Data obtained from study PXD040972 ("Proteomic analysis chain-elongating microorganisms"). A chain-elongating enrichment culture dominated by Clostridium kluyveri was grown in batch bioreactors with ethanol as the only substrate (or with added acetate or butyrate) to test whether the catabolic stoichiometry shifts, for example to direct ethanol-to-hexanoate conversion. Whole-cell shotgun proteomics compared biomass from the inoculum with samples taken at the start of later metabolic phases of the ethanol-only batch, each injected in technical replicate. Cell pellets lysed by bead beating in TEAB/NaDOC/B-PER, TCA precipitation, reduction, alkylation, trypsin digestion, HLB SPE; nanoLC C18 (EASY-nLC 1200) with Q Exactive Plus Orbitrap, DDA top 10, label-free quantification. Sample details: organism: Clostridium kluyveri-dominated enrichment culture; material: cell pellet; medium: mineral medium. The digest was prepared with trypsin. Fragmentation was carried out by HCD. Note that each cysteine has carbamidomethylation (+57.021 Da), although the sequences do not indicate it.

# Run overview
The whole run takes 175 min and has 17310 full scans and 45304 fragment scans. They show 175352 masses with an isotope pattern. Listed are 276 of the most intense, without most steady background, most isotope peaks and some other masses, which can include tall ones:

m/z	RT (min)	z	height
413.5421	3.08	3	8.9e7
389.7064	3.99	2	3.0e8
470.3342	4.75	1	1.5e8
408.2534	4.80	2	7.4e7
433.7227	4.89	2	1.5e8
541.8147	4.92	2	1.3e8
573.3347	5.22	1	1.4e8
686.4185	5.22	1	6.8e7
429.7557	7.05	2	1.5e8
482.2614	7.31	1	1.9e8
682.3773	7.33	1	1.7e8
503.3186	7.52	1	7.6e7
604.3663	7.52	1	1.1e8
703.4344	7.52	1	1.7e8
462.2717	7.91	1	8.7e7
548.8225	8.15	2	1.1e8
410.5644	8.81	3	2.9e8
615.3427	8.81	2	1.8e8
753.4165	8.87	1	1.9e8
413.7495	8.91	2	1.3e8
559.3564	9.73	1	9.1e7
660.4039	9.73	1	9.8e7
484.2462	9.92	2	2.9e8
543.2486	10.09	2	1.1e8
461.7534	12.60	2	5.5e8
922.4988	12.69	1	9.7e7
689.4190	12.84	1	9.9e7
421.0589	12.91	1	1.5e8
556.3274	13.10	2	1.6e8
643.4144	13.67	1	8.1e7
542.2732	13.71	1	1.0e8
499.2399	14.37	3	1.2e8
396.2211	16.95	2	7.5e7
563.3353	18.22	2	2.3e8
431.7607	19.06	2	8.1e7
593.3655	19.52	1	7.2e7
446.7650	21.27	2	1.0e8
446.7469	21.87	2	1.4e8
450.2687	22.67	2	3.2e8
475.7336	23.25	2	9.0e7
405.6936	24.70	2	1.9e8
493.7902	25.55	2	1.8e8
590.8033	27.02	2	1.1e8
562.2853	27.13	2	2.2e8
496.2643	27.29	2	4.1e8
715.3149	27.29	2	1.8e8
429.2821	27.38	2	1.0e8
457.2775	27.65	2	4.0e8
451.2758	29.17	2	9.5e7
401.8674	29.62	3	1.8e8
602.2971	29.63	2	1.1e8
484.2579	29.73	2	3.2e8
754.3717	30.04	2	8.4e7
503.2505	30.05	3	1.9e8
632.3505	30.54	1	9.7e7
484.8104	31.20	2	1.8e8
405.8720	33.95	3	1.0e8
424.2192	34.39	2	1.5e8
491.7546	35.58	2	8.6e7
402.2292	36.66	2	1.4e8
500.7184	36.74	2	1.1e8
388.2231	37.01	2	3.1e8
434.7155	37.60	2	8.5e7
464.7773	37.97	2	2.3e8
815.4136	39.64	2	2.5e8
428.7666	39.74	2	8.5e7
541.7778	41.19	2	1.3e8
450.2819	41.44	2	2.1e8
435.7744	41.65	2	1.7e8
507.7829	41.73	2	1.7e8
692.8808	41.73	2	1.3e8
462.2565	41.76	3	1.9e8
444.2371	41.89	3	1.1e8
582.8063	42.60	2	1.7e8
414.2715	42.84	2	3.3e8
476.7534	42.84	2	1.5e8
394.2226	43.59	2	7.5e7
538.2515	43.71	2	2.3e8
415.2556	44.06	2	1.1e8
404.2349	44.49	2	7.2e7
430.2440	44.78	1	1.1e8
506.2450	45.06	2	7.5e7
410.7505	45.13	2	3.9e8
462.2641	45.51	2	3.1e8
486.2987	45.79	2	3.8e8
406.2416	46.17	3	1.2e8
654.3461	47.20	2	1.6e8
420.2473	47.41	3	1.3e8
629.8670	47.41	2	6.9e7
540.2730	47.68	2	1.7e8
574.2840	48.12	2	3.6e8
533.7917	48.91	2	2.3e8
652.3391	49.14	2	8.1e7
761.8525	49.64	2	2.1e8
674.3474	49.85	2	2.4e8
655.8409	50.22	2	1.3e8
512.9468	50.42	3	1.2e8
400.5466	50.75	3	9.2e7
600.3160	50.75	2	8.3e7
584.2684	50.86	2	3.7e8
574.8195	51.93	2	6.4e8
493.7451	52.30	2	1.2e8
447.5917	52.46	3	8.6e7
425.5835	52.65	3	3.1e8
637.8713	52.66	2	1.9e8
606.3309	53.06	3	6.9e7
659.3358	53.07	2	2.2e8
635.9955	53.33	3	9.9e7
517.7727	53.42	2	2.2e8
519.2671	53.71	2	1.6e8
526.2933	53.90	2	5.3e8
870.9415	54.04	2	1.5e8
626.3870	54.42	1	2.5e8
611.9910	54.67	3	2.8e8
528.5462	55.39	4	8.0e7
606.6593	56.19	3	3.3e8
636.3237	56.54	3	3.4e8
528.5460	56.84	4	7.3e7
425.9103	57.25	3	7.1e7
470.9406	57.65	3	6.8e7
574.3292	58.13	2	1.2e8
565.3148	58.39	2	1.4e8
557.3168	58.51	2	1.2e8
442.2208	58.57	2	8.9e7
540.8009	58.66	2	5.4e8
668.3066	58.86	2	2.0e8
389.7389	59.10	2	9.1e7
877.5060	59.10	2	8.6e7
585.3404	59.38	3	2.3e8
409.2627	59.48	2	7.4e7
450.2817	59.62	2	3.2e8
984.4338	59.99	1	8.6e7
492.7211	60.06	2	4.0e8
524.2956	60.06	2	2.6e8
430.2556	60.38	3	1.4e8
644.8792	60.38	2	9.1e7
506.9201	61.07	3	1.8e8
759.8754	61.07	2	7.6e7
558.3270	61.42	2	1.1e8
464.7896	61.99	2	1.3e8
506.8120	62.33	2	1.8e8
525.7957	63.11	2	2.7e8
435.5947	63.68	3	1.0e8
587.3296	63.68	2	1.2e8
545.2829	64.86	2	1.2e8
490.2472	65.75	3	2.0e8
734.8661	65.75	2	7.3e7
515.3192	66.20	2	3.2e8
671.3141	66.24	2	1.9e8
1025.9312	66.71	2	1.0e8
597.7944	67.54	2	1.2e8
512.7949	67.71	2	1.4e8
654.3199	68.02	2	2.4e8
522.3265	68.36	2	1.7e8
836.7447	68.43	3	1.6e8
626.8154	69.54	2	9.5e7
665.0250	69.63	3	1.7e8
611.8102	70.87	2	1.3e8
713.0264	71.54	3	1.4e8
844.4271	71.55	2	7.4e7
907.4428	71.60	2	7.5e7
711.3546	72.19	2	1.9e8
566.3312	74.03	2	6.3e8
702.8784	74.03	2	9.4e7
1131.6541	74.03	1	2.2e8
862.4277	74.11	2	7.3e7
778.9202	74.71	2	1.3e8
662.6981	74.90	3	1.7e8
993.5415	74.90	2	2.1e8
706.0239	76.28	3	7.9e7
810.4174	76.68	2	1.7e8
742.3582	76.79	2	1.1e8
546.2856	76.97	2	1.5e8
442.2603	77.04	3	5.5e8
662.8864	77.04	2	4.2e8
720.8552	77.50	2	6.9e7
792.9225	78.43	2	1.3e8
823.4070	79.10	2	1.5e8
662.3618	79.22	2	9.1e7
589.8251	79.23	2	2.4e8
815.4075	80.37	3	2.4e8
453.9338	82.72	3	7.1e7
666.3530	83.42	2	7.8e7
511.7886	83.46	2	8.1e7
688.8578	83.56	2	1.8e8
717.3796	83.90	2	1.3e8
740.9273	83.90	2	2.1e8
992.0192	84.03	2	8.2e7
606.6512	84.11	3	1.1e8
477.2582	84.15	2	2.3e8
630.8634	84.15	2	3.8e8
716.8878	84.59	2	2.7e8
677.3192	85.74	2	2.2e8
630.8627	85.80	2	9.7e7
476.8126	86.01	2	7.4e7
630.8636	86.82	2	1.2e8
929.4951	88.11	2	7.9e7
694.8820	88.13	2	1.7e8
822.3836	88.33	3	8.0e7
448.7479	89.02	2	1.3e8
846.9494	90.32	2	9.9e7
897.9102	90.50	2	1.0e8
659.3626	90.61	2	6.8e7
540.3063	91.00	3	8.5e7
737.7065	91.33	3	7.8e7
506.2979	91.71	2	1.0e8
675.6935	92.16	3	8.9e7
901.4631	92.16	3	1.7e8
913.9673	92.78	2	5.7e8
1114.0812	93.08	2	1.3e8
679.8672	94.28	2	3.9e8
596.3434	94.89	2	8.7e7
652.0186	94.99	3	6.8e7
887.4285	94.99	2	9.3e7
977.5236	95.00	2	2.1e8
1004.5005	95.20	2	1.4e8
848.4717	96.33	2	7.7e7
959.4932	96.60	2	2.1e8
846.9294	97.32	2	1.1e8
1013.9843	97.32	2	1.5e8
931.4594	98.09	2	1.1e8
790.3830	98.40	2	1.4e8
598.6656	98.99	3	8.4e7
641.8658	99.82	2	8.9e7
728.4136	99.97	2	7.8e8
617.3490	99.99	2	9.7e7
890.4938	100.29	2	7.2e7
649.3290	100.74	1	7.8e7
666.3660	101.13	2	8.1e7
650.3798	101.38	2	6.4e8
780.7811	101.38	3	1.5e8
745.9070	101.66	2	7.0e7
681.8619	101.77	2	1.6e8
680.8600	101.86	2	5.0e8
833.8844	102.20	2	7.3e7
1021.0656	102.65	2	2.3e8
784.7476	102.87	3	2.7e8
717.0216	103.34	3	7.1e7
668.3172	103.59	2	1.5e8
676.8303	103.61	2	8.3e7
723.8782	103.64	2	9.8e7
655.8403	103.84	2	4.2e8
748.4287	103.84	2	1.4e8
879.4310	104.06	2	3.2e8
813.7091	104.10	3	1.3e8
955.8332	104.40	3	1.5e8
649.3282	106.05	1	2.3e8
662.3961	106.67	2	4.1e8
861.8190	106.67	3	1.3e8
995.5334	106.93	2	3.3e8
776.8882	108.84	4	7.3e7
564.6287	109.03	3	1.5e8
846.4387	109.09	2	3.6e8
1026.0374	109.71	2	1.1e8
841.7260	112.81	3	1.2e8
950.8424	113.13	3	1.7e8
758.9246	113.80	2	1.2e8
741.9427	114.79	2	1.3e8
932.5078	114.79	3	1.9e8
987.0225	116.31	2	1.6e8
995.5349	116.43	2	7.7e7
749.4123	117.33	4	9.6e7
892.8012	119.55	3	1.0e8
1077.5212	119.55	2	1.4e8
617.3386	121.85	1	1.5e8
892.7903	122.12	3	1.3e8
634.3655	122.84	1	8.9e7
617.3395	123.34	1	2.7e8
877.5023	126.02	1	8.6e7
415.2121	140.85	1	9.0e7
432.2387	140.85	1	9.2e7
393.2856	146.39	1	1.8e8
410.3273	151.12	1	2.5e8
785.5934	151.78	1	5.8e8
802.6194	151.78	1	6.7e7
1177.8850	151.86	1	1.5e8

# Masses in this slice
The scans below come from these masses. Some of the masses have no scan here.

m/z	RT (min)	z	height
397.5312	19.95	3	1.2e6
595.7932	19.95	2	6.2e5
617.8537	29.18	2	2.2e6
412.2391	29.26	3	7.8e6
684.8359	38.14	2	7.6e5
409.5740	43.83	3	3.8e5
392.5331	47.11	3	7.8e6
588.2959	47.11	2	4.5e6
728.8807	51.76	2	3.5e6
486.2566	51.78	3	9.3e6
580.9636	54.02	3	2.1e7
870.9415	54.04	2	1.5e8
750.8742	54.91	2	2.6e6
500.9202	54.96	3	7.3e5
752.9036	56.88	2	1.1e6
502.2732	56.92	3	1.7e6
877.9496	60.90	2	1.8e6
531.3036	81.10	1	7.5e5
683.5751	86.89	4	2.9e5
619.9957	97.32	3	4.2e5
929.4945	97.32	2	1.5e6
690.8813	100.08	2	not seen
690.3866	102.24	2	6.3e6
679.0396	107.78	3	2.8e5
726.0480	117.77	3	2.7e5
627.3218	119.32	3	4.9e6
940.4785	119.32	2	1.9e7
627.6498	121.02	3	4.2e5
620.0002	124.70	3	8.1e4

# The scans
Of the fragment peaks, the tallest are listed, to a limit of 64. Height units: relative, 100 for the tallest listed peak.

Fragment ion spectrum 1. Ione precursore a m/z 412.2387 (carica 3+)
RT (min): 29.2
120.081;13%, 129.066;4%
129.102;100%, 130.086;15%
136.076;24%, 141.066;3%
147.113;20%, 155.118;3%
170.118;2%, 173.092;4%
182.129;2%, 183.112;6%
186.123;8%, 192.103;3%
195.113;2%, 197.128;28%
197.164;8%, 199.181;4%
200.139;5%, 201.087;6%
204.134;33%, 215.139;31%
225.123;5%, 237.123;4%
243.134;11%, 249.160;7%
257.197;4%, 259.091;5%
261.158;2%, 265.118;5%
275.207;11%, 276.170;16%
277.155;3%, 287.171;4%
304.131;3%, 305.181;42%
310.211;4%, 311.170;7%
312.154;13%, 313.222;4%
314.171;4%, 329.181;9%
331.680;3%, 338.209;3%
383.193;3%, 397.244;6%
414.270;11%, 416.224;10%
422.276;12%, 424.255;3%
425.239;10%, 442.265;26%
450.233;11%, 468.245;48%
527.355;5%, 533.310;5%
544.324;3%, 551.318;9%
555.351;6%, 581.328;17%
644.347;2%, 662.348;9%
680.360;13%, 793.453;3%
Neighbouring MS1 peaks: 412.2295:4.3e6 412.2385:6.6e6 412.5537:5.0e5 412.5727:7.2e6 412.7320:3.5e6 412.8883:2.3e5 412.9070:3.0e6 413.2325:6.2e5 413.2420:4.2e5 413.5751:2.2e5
Candidates: {"KAEELIKFEK": 0.45, "KAELEIKFEK": 0.45}
The peaks leave doubt about the order of one residue pair.
Fragment annotation (best match):
ion	m/z
immonium F	120.081
y1-H2O	129.102
y1-NH3	130.086
y1	147.113
b2-H2O	182.129
b2-NH3	183.112
b2	200.139
b5-H2O^2	277.155
b3-H2O	311.170
b3-NH3	312.154
b3	329.181
y4-H2O	533.310
y4	551.318

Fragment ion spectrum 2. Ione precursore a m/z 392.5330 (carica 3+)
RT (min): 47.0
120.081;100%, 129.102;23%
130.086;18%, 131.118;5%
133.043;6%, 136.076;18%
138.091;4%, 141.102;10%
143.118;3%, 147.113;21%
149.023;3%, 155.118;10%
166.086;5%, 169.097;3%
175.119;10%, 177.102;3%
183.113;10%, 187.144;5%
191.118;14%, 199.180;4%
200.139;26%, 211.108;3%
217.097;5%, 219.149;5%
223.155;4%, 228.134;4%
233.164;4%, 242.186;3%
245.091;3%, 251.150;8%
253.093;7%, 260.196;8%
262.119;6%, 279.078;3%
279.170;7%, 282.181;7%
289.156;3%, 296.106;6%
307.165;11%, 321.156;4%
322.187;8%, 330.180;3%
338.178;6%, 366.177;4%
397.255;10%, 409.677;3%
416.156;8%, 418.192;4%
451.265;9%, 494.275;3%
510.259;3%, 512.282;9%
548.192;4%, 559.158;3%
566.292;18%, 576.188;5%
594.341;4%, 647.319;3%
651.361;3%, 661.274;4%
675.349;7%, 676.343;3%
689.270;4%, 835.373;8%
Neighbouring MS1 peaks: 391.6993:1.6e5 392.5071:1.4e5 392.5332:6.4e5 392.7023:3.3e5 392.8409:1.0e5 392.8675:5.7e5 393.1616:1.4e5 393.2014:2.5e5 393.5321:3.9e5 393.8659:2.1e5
Candidates: {"NLICYDHLK": 0.99}
Fragment annotation:
ion	m/z
y1-H2O	129.102
y1-NH3	130.086
immonium C(cam)	133.043
immonium Y	136.076
y1	147.113
a2	200.139
b2-NH3	211.108
b2	228.134
y2-H2O	242.186
y2	260.196
y5^2	338.178
internal-DHL	366.177
y3	397.255
y6-NH3^2	409.677
internal-YDH	416.156
y6^2	418.192
y4-H2O	494.275
y4	512.282
internal-CYDH	576.188
y5	675.349
y6	835.373

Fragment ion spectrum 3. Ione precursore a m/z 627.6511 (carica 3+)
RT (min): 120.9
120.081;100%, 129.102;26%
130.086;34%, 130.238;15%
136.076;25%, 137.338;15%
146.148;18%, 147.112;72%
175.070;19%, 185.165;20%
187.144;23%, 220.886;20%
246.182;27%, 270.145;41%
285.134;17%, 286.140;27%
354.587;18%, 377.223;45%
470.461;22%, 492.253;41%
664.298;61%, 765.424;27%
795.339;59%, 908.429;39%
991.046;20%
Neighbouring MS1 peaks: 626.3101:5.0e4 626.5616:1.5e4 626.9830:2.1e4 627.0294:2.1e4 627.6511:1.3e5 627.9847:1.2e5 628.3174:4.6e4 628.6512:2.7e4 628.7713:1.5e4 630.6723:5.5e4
Candidates: {"SSIVDGLSTLIMGDN(deam)MVK": 0.90}
Fragment annotation:
ion	m/z
y1-H2O	129.102
y1-NH3	130.086
y1	147.112
b2	175.070
y2	246.182
b3-H2O	270.145
internal-DGL	286.140
y3	377.223
y4	492.253
y6	664.298
y7	795.339
y8	908.429

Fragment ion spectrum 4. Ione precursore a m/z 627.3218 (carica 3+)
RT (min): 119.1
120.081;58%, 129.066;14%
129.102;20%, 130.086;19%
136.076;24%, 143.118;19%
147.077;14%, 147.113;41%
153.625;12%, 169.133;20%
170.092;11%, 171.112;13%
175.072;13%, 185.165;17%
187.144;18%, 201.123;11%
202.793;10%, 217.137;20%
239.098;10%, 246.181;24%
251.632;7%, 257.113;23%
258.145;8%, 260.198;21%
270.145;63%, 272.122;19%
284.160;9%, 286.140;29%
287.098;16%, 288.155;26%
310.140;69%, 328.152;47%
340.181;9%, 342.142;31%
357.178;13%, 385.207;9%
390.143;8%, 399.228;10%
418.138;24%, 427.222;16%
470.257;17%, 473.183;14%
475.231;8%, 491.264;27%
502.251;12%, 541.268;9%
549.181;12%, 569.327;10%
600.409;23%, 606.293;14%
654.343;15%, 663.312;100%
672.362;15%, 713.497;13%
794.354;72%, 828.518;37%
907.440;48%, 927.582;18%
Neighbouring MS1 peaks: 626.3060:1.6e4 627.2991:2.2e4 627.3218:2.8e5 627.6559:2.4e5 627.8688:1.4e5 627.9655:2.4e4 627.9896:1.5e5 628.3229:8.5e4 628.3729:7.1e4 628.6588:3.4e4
Relative to scan 3, the neutral mass is about 0.99 Da lighter. Recurring here: scan 3's b2, y1 and y2. Shifted by that mass: that scan's y4 to 491.264, y6 to 663.312, y7 to 794.354, y8 to 907.440.
Candidates: {"SSIVDGLSTLIMGDNMVK": 0.99}
Fragment annotation:
ion	m/z
y1-H2O	129.102
y1-NH3	130.086
a2	147.077
y1	147.113
b2	175.072
y2	246.181
internal-GLS	258.145
b3-H2O	270.145
internal-VDG	272.122
internal-DGL	286.140
internal-GDN	287.098
b3	288.155
internal-IVDG	385.207
internal-MGDN	418.138
y4	491.264
b5	502.251
b6-H2O	541.268
y5	606.293
b7-H2O	654.343
y6	663.312
b7	672.362
y7	794.354
y8	907.440

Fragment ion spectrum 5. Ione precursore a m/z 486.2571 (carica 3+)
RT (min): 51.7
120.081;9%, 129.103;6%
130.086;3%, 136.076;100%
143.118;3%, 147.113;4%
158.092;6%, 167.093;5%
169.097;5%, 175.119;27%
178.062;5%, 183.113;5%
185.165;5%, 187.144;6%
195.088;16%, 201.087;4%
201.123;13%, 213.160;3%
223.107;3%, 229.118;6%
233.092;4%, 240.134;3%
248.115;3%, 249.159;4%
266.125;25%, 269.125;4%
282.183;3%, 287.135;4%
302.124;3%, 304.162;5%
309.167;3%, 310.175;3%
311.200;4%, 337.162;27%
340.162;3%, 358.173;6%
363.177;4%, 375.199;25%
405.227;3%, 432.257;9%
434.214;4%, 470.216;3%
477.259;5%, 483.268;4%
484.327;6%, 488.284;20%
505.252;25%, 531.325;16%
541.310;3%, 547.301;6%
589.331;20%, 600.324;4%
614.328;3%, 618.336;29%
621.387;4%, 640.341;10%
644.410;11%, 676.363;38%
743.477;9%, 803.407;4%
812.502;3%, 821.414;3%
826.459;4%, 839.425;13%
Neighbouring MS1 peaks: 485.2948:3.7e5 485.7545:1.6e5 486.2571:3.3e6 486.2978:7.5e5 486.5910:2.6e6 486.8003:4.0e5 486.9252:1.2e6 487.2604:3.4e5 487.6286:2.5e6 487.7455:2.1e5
Candidates: {"GHAAPALYSTLAER": 0.99}
Fragment annotation:
ion	m/z
immonium Y	136.076
y1-NH3	158.092
a2	167.093
internal-AP	169.097
y1	175.119
b2	195.088
internal-AE	201.087
internal-AAP	240.134
b3-H2O	248.115
b3	266.125
internal-PAL	282.183
y2-NH3	287.135
y2	304.162
a4	309.167
b4	337.162
y3-NH3	358.173
y3	375.199
b5	434.214
a6	477.259
y4	488.284
b6	505.252
y5	589.331
b7-H2O	600.324
b7	618.336
y6	676.363
y7-H2O	821.414
y7	839.425

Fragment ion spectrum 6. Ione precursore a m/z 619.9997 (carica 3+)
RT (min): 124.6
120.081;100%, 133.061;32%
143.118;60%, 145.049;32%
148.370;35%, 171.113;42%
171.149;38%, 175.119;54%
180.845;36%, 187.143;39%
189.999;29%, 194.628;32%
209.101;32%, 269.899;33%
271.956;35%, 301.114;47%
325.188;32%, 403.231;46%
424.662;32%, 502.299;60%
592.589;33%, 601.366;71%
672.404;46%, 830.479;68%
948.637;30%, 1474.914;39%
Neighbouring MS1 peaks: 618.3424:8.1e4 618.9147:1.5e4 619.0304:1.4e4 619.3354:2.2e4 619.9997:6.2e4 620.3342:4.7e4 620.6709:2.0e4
Candidates: {"GLATLCIGGGQGTAVVVER": 0.90}
Fragment annotation:
ion	m/z
a2	143.118
b2	171.113
y1	175.119
b4-H2O	325.188
y3	403.231
y4	502.299
y5	601.366
y6	672.404
y8	830.479

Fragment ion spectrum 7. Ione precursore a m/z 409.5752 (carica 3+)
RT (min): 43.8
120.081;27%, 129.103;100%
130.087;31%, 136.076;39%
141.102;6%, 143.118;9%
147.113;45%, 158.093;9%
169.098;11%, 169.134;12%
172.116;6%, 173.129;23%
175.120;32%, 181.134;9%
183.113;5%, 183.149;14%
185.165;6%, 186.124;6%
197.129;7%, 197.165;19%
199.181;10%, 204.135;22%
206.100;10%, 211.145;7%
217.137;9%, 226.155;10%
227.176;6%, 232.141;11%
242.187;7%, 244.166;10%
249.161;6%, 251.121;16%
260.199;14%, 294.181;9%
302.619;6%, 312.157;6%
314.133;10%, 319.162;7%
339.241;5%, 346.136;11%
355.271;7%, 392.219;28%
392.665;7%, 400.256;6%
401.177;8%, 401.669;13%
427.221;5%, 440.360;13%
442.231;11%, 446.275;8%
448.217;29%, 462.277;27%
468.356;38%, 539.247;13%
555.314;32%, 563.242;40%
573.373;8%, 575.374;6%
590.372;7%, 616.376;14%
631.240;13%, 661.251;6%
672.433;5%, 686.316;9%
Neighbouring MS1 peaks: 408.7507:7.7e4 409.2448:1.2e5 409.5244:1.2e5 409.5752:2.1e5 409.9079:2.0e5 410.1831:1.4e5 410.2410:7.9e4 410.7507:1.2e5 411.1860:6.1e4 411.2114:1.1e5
Candidates: {"KILIPVDGTDR": 0.90}
Fragment annotation:
ion	m/z
y1-NH3	158.093
b3-H2O^2	169.134
y1	175.120
b2	242.187
b3	355.271
a4	440.360
y4	448.217
b4	468.356
y5	563.242

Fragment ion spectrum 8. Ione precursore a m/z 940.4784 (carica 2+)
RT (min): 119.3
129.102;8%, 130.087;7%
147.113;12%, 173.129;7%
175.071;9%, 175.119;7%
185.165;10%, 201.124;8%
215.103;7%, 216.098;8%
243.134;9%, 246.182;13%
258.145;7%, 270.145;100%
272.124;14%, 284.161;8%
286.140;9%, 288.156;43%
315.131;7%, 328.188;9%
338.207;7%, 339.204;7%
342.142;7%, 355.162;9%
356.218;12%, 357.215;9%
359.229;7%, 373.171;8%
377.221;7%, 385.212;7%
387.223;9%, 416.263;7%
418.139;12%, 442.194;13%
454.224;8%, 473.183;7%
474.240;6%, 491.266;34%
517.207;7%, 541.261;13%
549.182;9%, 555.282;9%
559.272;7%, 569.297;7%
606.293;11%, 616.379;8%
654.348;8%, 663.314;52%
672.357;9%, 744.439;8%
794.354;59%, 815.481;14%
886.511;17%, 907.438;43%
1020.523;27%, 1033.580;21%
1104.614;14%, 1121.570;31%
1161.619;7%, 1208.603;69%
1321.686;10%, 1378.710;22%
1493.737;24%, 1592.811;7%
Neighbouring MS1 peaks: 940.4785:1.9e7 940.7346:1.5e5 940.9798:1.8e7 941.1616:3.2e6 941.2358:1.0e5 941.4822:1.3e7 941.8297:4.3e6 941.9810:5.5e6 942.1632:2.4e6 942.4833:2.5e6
The same neutral mass as scan 4, at another charge and at about the same time. Shared peaks include that scan's b7, y1, y2, y4, y5, y6, y7 and y8.
Candidates: {"SSIVDGLSTLIMGDNMVK": 0.99}
Fragment annotation:
ion	m/z
y1-H2O	129.102
y1-NH3	130.087
y1	147.113
internal-SI-CO	173.129
b2	175.071
internal-SI	201.124
internal-VD	215.103
y2	246.182
internal-GLS	258.145
b3-H2O	270.145
internal-VDG	272.124
internal-DGL	286.140
b3	288.156
internal-IVD	328.188
a4	359.229
internal-DGLS	373.171
y3	377.221
b4	387.223
internal-MGDN	418.139
y4-NH3	474.240
y4	491.266
b6-H2O	541.261
b6	559.272
y5	606.293
b7-H2O	654.348
y6	663.314
b7	672.357
y7	794.354
y8	907.438
y9	1020.523
y10	1121.570
y11	1208.603
y12	1321.686
y13	1378.710
y14	1493.737
y15	1592.811

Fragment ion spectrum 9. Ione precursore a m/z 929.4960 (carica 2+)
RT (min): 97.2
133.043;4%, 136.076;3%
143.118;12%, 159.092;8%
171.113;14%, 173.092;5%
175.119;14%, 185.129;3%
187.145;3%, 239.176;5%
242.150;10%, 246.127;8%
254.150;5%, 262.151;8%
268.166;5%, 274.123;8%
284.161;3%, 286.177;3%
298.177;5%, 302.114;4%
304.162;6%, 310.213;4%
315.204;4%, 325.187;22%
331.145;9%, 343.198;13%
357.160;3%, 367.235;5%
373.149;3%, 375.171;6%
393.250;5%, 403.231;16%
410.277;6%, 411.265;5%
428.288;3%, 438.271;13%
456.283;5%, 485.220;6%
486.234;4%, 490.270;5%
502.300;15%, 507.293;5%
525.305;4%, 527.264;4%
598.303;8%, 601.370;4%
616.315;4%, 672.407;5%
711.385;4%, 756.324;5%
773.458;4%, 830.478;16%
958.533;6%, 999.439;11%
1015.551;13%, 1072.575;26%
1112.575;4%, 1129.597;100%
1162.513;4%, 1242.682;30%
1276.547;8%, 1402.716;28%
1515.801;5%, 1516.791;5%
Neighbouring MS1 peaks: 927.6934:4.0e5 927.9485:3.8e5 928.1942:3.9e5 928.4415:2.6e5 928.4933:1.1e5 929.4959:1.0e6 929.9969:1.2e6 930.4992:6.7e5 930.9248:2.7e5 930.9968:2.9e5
The same neutral mass as scan 6, in a different charge state, but 27 min earlier. Recurring here: that scan's b2, y1, y3, y4, y5, y6 and y8.
Candidates: {"GLATLCIGGGQGTAVVVER": 0.99}
Fragment annotation:
ion	m/z
immonium C(cam)	133.043
a2	143.118
b2	171.113
internal-AT	173.092
y1	175.119
internal-LA	185.129
b3	242.150
internal-LC-CO	246.127
internal-LAT-H2O	268.166
internal-LC	274.123
internal-LAT	286.177
y2	304.162
a4	315.204
b4-H2O	325.187
internal-CIG	331.145
b4	343.198
internal-TLC-H2O	357.160
internal-TLC	375.171
y3	403.231
a5	428.288
b5-H2O	438.271
b5	456.283
y4	502.300
b6-H2O	598.303
y5	601.370
b6	616.315
y6	672.407
b7-H2O	711.385
y7	773.458
y8	830.478
y9	958.533
y10	1015.551
y11	1072.575
y12-NH3	1112.575
y12	1129.597
y13	1242.682
y14	1402.716
y15	1515.801
y15 iso1	1516.791

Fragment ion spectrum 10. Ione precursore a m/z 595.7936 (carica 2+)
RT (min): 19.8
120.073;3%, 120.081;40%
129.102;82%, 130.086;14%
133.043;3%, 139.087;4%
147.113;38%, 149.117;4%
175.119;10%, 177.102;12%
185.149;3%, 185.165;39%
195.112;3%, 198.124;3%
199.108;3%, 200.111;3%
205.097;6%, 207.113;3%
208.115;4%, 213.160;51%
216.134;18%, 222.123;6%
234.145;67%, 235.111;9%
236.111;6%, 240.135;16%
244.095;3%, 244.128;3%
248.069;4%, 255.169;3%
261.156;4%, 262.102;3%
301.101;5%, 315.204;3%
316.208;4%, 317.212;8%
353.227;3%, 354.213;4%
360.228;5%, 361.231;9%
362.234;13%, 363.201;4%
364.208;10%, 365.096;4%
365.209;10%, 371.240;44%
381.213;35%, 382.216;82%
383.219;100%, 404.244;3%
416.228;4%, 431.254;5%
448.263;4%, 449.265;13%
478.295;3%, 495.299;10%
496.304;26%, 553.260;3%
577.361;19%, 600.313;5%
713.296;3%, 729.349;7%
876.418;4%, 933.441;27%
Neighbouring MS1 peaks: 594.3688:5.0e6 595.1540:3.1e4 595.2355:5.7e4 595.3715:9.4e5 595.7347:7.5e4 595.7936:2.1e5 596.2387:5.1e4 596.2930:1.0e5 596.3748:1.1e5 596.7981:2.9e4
Candidates: {"EKGFENDPVR": 0.90}
Fragment annotation:
ion	m/z
immonium F	120.081
y1	175.119
b2-H2O	240.135
y3-H2O	353.227
y3-NH3	354.213
y3	371.240
y5	600.313
y6	729.349
y7	876.418
y8	933.441

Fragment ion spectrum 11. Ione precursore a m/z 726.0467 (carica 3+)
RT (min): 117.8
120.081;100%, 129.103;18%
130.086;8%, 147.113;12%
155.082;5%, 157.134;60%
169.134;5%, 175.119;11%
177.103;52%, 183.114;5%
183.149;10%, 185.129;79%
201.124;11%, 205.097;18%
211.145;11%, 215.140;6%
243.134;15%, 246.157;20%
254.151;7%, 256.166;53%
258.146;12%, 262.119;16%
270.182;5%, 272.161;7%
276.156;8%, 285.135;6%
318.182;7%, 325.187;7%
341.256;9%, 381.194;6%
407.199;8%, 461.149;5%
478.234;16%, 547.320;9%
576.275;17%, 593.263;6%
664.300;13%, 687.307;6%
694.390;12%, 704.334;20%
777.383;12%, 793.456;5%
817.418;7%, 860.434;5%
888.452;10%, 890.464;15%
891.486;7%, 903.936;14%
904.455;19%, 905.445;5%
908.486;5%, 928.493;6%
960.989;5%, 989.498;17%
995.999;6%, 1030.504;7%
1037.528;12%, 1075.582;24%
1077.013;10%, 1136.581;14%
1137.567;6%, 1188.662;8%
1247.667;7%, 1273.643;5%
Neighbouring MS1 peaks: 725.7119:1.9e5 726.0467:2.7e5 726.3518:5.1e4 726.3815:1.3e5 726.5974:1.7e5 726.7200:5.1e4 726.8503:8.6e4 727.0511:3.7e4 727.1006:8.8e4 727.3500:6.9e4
Candidates: {"IAAISASDEEIGKLIADAMEK via the M+1 peak": 0.99}
Fragment annotation:
ion	m/z
y1-H2O	129.103
y1-NH3	130.086
y1	147.113
a2	157.134
b2	185.129
internal-AIS-H2O	254.151
b3	256.166
y2-H2O	258.146
internal-AIS	272.161
y2	276.156
y3	407.199
internal-SDEE	461.149
y4	478.234
y5	593.263
y6	664.300
y7	777.383
y16^2	860.434
y8	890.464
y17^2	903.936
y19^2	995.999
y10	1075.582
y11	1188.662

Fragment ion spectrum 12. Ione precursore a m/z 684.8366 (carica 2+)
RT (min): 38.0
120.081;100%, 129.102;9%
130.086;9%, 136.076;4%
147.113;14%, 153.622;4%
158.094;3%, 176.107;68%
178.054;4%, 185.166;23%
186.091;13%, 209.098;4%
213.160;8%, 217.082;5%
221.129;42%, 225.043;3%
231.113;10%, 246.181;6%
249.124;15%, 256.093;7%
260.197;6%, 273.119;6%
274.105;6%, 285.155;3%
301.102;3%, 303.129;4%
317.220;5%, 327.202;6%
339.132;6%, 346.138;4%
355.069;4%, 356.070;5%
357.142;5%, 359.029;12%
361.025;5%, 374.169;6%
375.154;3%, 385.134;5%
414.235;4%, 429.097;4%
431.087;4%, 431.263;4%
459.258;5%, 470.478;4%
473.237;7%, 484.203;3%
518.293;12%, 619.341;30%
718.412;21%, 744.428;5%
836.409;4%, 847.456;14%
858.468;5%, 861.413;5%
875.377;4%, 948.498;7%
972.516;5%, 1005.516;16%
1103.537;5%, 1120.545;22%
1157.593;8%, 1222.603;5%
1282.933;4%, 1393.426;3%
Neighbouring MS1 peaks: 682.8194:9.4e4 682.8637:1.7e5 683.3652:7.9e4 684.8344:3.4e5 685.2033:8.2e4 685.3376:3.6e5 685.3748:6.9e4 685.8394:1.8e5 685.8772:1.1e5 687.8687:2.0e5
Candidates: {"FTDGTEVTSNAVK": 0.99}
Fragment annotation:
ion	m/z
immonium F	120.081
y1-H2O	129.102
y1-NH3	130.086
y1	147.113
internal-TD	217.082
a2	221.129
b2-H2O	231.113
y2	246.181
b2	249.124
internal-TDG-H2O	256.093
internal-SNA	273.119
internal-TDG	274.105
internal-NAV	285.155
internal-TSN	303.129
y3	317.220
b3-H2O	346.138
internal-TSNA	374.169
internal-TDGT	375.154
y4-NH3	414.235
y4	431.263
y5	518.293
y6	619.341
y7	718.412
y8	847.456
y9	948.498
y10	1005.516
y11-NH3	1103.537
y11	1120.545

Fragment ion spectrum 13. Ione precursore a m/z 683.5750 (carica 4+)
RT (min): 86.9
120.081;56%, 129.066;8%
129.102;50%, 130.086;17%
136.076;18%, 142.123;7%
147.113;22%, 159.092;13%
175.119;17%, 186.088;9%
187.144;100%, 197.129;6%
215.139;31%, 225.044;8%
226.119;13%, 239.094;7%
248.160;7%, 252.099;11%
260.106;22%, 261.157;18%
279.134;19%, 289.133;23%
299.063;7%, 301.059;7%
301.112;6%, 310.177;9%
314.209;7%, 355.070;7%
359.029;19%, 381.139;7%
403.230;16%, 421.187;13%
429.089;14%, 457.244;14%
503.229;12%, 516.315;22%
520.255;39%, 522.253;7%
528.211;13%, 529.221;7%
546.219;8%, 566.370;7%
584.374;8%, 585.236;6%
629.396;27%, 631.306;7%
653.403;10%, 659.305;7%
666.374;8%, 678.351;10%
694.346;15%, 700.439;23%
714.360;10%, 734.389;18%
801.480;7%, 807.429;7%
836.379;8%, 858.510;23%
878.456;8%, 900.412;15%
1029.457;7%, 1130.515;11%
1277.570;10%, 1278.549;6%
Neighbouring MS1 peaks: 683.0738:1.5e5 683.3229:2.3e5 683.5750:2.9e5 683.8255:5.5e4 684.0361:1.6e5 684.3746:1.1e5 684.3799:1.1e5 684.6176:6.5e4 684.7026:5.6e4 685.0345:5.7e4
Candidates: {"TIVCKDCGKEFIFTEGEQEFYK via the M+3 peak": 0.90}
Fragment annotation:
ion	m/z
immonium F	120.081
y1-H2O	129.102
y1-NH3	130.086
immonium Y	136.076
y1	147.113
a2	187.144
b2-H2O	197.129
b2	215.139
y2	310.177
b3	314.209
y3	457.244
internal-VCKD	503.229
y7	900.412
y8	1029.457
y9	1130.515
y10	1277.570

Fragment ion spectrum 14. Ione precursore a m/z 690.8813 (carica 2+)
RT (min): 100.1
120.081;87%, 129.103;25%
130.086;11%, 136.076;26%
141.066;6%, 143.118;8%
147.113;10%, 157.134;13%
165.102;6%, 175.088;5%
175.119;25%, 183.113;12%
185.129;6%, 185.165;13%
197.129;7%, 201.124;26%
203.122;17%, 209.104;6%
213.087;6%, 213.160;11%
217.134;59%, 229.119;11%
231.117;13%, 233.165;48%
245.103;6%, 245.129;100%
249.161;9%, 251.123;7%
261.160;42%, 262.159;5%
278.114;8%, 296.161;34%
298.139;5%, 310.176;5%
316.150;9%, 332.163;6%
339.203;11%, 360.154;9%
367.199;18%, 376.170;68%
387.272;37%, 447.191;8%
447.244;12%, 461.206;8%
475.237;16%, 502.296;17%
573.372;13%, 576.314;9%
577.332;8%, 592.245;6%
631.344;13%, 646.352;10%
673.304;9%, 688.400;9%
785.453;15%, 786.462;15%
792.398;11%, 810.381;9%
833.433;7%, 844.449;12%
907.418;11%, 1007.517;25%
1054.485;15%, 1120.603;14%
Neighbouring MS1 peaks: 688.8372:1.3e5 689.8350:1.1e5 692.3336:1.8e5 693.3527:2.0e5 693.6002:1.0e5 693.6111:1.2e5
Candidates: {"IFIYNVEN(deam)VIR": 0.99}
Fragment annotation:
ion	m/z
immonium F	120.081
immonium Y	136.076
y1	175.119
a2	233.165
b2	261.160
y3	387.272
y4	502.296
y5	631.344
y7	844.449
y8	1007.517
y9	1120.603

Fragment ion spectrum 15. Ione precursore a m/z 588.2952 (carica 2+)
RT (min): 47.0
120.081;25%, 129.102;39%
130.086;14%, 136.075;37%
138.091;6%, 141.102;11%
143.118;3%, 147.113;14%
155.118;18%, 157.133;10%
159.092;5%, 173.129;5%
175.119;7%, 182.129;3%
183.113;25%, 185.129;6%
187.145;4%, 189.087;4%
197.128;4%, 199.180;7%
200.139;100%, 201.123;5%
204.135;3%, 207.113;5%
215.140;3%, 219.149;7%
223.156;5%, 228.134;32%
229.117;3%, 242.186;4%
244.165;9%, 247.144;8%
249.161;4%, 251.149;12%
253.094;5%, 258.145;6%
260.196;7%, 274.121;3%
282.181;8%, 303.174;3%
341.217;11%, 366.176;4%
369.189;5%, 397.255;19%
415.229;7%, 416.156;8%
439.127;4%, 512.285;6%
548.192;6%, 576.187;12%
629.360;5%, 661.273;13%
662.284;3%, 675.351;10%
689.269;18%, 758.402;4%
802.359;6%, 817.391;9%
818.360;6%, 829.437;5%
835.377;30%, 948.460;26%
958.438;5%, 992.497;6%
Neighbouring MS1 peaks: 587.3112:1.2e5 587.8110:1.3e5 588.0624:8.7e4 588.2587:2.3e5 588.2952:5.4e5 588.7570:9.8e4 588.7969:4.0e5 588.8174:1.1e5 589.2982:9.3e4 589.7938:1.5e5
Same neutral mass as scan 2, at another charge and at about the same time. Recurring here: that scan's b2, y1, y2, y3, y4, y5 and y6.
Candidates: {"NLICYDHLK": 0.99}
Fragment annotation:
ion	m/z
y1-H2O	129.102
y1-NH3	130.086
immonium Y	136.075
y1	147.113
a2	200.139
internal-HL-CO	223.156
b2	228.134
y2-H2O	242.186
internal-HL	251.149
internal-DH	253.094
y2	260.196
internal-IC	274.121
b3	341.217
internal-DHL	366.176
y3	397.255
internal-YDH	416.156
internal-CYD	439.127
y4	512.285
internal-CYDH	576.187
y5	675.351
y6	835.377
y7	948.460

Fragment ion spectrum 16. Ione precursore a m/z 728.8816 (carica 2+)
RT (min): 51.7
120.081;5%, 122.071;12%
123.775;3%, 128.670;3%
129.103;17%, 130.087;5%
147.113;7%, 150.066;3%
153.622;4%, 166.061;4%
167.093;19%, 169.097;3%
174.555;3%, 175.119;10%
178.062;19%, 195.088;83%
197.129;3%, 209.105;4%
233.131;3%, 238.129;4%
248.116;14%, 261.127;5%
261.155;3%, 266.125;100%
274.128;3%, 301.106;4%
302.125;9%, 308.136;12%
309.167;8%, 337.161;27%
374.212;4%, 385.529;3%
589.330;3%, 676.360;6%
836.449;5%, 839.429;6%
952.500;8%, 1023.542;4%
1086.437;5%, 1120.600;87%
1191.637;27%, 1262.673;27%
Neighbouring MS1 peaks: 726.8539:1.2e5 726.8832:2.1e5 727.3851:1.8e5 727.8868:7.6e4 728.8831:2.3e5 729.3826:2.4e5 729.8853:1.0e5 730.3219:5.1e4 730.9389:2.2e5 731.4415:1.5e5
Same neutral mass as scan 5, at another charge and at about the same time. Shared peaks include scan 5's b2, b3, b4, y1, y5, y6 and y7.
Candidates: {"GHAAPALYSTLAER": 0.99}
Fragment annotation:
ion	m/z
a2	167.093
internal-AP	169.097
y1	175.119
b2	195.088
internal-HA	209.105
a3	238.129
b3-H2O	248.116
b3	266.125
a4	309.167
b4	337.161
y5	589.330
y6	676.360
y7	839.429
y9	1023.542
y10	1120.600
y11	1191.637
y12	1262.673

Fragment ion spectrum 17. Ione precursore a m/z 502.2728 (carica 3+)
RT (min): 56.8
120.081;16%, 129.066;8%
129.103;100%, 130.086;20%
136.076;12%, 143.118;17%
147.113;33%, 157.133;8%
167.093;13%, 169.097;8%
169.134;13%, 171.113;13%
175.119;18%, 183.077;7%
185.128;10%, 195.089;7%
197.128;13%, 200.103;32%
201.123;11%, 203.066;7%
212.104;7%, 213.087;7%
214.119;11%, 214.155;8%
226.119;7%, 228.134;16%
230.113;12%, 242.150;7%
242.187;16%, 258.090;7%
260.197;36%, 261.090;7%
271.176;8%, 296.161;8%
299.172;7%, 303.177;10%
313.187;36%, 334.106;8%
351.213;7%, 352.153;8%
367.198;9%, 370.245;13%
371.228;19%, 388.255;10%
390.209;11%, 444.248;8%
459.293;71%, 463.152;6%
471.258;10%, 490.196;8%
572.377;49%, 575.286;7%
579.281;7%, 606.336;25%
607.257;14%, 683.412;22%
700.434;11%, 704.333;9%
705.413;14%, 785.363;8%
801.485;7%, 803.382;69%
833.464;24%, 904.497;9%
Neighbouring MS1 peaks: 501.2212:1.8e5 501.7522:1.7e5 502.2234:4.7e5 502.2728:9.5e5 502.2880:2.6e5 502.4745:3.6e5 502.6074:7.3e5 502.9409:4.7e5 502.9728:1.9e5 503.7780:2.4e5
Candidates: {"LKSDMETQIAQLK": 0.99}
Fragment annotation:
ion	m/z
y1-H2O	129.103
y1-NH3	130.086
y1	147.113
b2	242.187
y2	260.197
internal-QIA	313.187
internal-SDM	334.106
y3-H2O	370.245
y3-NH3	371.228
y3	388.255
b4	444.248
y4	459.293
internal-SDME	463.152
internal-METQ	490.196
y5	572.377
b5	575.286
y6-NH3	683.412
y6	700.434
b6	704.333
y7	801.485

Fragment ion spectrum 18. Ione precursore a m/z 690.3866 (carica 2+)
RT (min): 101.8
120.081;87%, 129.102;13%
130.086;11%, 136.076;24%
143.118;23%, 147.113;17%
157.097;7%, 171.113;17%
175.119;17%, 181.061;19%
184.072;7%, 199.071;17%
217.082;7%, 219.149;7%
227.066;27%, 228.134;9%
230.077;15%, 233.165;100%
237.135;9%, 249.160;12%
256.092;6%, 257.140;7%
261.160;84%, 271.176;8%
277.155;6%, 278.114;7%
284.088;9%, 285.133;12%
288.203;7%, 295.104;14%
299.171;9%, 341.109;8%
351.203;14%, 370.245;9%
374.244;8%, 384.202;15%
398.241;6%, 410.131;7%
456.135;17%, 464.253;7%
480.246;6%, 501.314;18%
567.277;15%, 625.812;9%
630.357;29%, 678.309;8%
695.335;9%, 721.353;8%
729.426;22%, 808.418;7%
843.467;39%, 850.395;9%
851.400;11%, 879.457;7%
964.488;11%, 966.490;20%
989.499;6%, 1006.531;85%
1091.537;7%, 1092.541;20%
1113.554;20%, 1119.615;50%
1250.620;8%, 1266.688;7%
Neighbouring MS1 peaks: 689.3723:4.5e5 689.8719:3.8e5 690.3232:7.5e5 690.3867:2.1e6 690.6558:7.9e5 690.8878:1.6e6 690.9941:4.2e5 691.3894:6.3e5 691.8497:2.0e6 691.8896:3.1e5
Against scan 14, the neutral mass is about 0.99 Da lighter. Recurring here: scan 14's b2 and y1. Moved by the same mass: that scan's y4 to 501.314, y5 to 630.357, y7 to 843.467, y8 to 1006.531, y9 to 1119.615.
Candidates: {"IFIYNVENVIR": 0.99}
Fragment annotation:
ion	m/z
immonium F	120.081
immonium Y	136.076
y1	175.119
a2	233.165
internal-IY-CO	249.160
b2	261.160
y2-NH3	271.176
internal-IY	277.155
internal-YN	278.114
y2	288.203
y3-NH3	370.245
b3	374.244
y4	501.314
y5	630.357
y6	729.426
y7	843.467
b7	879.457
y8-NH3	989.499
y8	1006.531
y9	1119.615
y10	1266.688

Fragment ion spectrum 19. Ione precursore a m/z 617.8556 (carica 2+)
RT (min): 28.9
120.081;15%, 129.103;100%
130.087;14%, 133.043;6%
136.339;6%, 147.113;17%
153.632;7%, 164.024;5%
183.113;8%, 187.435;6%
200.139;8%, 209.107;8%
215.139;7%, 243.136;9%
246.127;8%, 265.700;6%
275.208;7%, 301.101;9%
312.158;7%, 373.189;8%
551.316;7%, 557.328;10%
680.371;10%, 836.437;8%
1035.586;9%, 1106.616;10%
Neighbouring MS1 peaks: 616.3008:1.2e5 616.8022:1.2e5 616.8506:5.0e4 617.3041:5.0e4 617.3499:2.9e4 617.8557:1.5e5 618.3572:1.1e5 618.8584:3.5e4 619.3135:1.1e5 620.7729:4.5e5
Candidates: {"KAEELIKFEK": 0.90}
Fragment annotation:
ion	m/z
immonium F	120.081
y1-H2O	129.103
y1-NH3	130.087
y1	147.113
b2-NH3	183.113
b2	200.139
b3-NH3	312.158
y4	551.316
y8	1035.586
y9	1106.616

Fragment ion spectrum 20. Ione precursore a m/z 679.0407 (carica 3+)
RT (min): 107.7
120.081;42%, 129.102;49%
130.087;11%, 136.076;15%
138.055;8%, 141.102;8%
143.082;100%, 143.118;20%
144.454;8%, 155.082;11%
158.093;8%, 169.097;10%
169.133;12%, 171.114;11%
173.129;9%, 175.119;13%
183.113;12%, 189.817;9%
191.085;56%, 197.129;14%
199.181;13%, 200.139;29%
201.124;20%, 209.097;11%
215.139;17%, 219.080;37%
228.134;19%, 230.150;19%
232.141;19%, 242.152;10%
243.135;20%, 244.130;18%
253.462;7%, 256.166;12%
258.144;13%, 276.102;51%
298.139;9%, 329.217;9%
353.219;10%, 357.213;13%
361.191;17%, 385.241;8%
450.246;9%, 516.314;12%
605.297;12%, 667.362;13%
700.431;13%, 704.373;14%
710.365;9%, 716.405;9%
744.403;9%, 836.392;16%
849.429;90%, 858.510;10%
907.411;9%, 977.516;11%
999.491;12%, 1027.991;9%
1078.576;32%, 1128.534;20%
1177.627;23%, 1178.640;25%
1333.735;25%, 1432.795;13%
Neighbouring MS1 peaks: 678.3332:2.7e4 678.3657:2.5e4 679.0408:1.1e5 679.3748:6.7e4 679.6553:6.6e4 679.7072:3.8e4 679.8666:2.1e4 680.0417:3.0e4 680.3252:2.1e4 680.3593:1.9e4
Candidates: {"SMGILTVGVVTKPFPFEGR": 0.99}
Fragment annotation:
ion	m/z
immonium F	120.081
y1-NH3	158.093
y1	175.119
a2	191.085
b2	219.080
y2	232.141
internal-VGV	256.166
internal-TVG	258.144
b3	276.102
internal-VTK	329.217
internal-TVGV	357.213
y5	605.297
y12^2	667.362
y7	849.429
y8	977.516
y9	1078.576
y10	1177.627
y10 iso1	1178.640
y12	1333.735
y13	1432.795

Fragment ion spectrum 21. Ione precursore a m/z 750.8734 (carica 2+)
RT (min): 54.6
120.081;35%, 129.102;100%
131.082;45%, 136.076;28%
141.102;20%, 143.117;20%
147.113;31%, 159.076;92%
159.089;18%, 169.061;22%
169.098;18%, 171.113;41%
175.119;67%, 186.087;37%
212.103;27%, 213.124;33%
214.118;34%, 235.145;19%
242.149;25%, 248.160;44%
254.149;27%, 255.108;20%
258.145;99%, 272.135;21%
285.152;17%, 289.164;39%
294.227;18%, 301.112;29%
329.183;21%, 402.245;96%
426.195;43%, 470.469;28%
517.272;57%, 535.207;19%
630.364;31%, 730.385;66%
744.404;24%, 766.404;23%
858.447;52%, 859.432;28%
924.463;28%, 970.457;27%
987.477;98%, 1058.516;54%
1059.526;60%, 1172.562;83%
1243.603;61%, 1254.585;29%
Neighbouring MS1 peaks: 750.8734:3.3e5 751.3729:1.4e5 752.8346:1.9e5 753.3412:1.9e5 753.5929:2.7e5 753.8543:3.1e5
Candidates: {"SAVANAENNLDLNR": 0.99}
Fragment annotation:
ion	m/z
a2	131.082
internal-AV-CO	143.117
b2	159.076
internal-AV	171.113
y1	175.119
internal-AN	186.087
internal-AVA	242.149
b3	258.145
y2-NH3	272.135
y2	289.164
b4	329.183
y3	402.245
b5-NH3	426.195
y4	517.272
y5	630.364
y6	744.404
y7	858.447
y8-NH3	970.457
y8	987.477
y9	1058.516
y9 iso1	1059.526
y10	1172.562
y11	1243.603

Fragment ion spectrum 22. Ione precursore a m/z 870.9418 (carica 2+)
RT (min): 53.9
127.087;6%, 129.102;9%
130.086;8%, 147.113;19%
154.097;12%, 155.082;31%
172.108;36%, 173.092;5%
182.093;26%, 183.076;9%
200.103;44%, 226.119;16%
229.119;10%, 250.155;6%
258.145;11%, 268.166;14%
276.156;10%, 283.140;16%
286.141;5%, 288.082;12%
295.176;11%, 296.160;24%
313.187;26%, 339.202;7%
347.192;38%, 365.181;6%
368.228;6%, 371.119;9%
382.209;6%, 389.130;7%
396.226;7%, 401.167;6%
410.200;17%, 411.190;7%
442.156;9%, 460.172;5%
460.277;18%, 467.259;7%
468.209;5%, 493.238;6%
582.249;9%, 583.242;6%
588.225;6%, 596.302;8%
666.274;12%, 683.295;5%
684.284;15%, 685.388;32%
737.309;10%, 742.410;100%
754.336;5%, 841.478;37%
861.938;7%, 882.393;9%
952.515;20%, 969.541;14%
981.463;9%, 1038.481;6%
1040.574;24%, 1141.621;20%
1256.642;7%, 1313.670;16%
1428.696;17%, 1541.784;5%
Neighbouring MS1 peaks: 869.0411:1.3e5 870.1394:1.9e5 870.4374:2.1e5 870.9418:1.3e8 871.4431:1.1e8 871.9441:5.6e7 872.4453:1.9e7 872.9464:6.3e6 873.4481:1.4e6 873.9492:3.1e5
Candidates: {"QAIDGDTAQVGPQIAEK": 0.99}
Fragment annotation:
ion	m/z
internal-GP-CO	127.087
y1-H2O	129.102
y1-NH3	130.086
y1	147.113
internal-GP	155.082
a2	172.108
internal-TA	173.092
b2-H2O	182.093
b2-NH3	183.076
b2	200.103
internal-PQ	226.119
internal-ID	229.119
y2-H2O	258.145
y2	276.156
internal-GPQ	283.140
internal-IDG	286.141
internal-DGD	288.082
b3-H2O	295.176
b3-NH3	296.160
b3	313.187
internal-PQI	339.202
y3	347.192
internal-QVGP	382.209
internal-DGDT	389.130
internal-GPQI	396.226
internal-IDGD	401.167
b4-H2O	410.200
b4-NH3	411.190
y4	460.277
b5-NH3	468.209
b6-H2O	582.249
b7-H2O	683.295
b7-NH3	684.284
y6	685.388
y7	742.410
b8-H2O	754.336
y8	841.478
precursor-H2O^2	861.938
b9-H2O	882.393
y9-NH3	952.515
y9	969.541
b10-H2O	981.463
b11-H2O	1038.481
y10	1040.574
y11	1141.621
y12	1256.642
y13	1313.670
y14	1428.696
y15	1541.784

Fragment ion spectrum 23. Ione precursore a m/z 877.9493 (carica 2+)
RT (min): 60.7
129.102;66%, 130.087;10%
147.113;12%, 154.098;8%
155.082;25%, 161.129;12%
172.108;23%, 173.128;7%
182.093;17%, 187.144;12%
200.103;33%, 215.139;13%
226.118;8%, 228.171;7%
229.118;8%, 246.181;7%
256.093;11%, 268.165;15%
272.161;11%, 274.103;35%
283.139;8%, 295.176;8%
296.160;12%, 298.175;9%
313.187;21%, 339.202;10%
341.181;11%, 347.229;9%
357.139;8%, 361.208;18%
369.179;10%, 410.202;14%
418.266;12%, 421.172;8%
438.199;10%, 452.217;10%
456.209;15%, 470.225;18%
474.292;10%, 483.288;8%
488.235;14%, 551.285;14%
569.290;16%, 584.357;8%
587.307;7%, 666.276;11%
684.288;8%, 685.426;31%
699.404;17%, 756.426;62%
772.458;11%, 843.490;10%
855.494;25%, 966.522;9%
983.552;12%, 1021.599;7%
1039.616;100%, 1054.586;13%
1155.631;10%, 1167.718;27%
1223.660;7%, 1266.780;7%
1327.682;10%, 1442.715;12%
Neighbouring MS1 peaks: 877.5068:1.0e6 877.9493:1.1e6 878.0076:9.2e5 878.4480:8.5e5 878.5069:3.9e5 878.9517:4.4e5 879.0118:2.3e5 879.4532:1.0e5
Against scan 22, this peptide measures about 14.02 Da heavier. The peaks in common include scan 22's b2, b3 and y1. Moved by the same mass: scan 22's y3 to 361.208, y4 to 474.292, y6 to 699.404, y7 to 756.426, y8 to 855.494.
Candidates: {"QAIDGDTAQVGPQIAE(me)K": 0.90}
Fragment annotation:
ion	m/z
y1-H2O	129.102
y1-NH3	130.087
y1	147.113
a2	172.108
b2-H2O	182.093
b2	200.103
internal-GDT-H2O	256.093
y2-H2O	272.161
internal-GDT	274.103
internal-GPQ	283.139
b3-H2O	295.176
b3-NH3	296.160
b3	313.187
internal-PQI	339.202
y3	361.208
b4-H2O	410.202
y4	474.292
b7-NH3	684.288
y6	699.404
y7	756.426
y8	855.494
y9-NH3	966.522
y9	983.552
y10	1054.586
y11	1155.631
y13	1327.682
y14	1442.715

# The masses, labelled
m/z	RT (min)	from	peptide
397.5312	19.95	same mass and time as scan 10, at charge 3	EKGFENDPVR
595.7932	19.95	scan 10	EKGFENDPVR
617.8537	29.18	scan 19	KAEELIKFEK
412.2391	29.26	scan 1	KAEELIKFEK (only a guess)
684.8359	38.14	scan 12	FTDGTEVTSNAVK
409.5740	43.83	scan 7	KILIPVDGTDR
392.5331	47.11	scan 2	NLICYDHLK
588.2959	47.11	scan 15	NLICYDHLK
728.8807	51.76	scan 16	GHAAPALYSTLAER
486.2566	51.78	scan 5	GHAAPALYSTLAER
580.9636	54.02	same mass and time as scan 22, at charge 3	QAIDGDTAQVGPQIAEK
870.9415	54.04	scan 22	QAIDGDTAQVGPQIAEK
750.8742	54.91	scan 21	SAVANAENNLDLNR
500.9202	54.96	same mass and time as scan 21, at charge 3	SAVANAENNLDLNR
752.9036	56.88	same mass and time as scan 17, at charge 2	LKSDMETQIAQLK
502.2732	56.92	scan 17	LKSDMETQIAQLK
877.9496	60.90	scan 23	QAIDGDTAQVGPQIAE(me)K
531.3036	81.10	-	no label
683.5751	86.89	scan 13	TIVCKDCGKEFIFTEGEQEFYK via the M+3 peak
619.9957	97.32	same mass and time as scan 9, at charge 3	GLATLCIGGGQGTAVVVER
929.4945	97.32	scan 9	GLATLCIGGGQGTAVVVER
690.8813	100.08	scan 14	IFIYNVEN(deam)VIR
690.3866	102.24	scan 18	IFIYNVENVIR
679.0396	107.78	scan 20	SMGILTVGVVTKPFPFEGR
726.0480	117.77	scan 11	IAAISASDEEIGKLIADAMEK via the M+1 peak
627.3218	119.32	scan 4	SSIVDGLSTLIMGDNMVK
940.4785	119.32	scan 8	SSIVDGLSTLIMGDNMVK
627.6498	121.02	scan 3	SSIVDGLSTLIMGDN(deam)MVK
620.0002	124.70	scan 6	GLATLCIGGGQGTAVVVER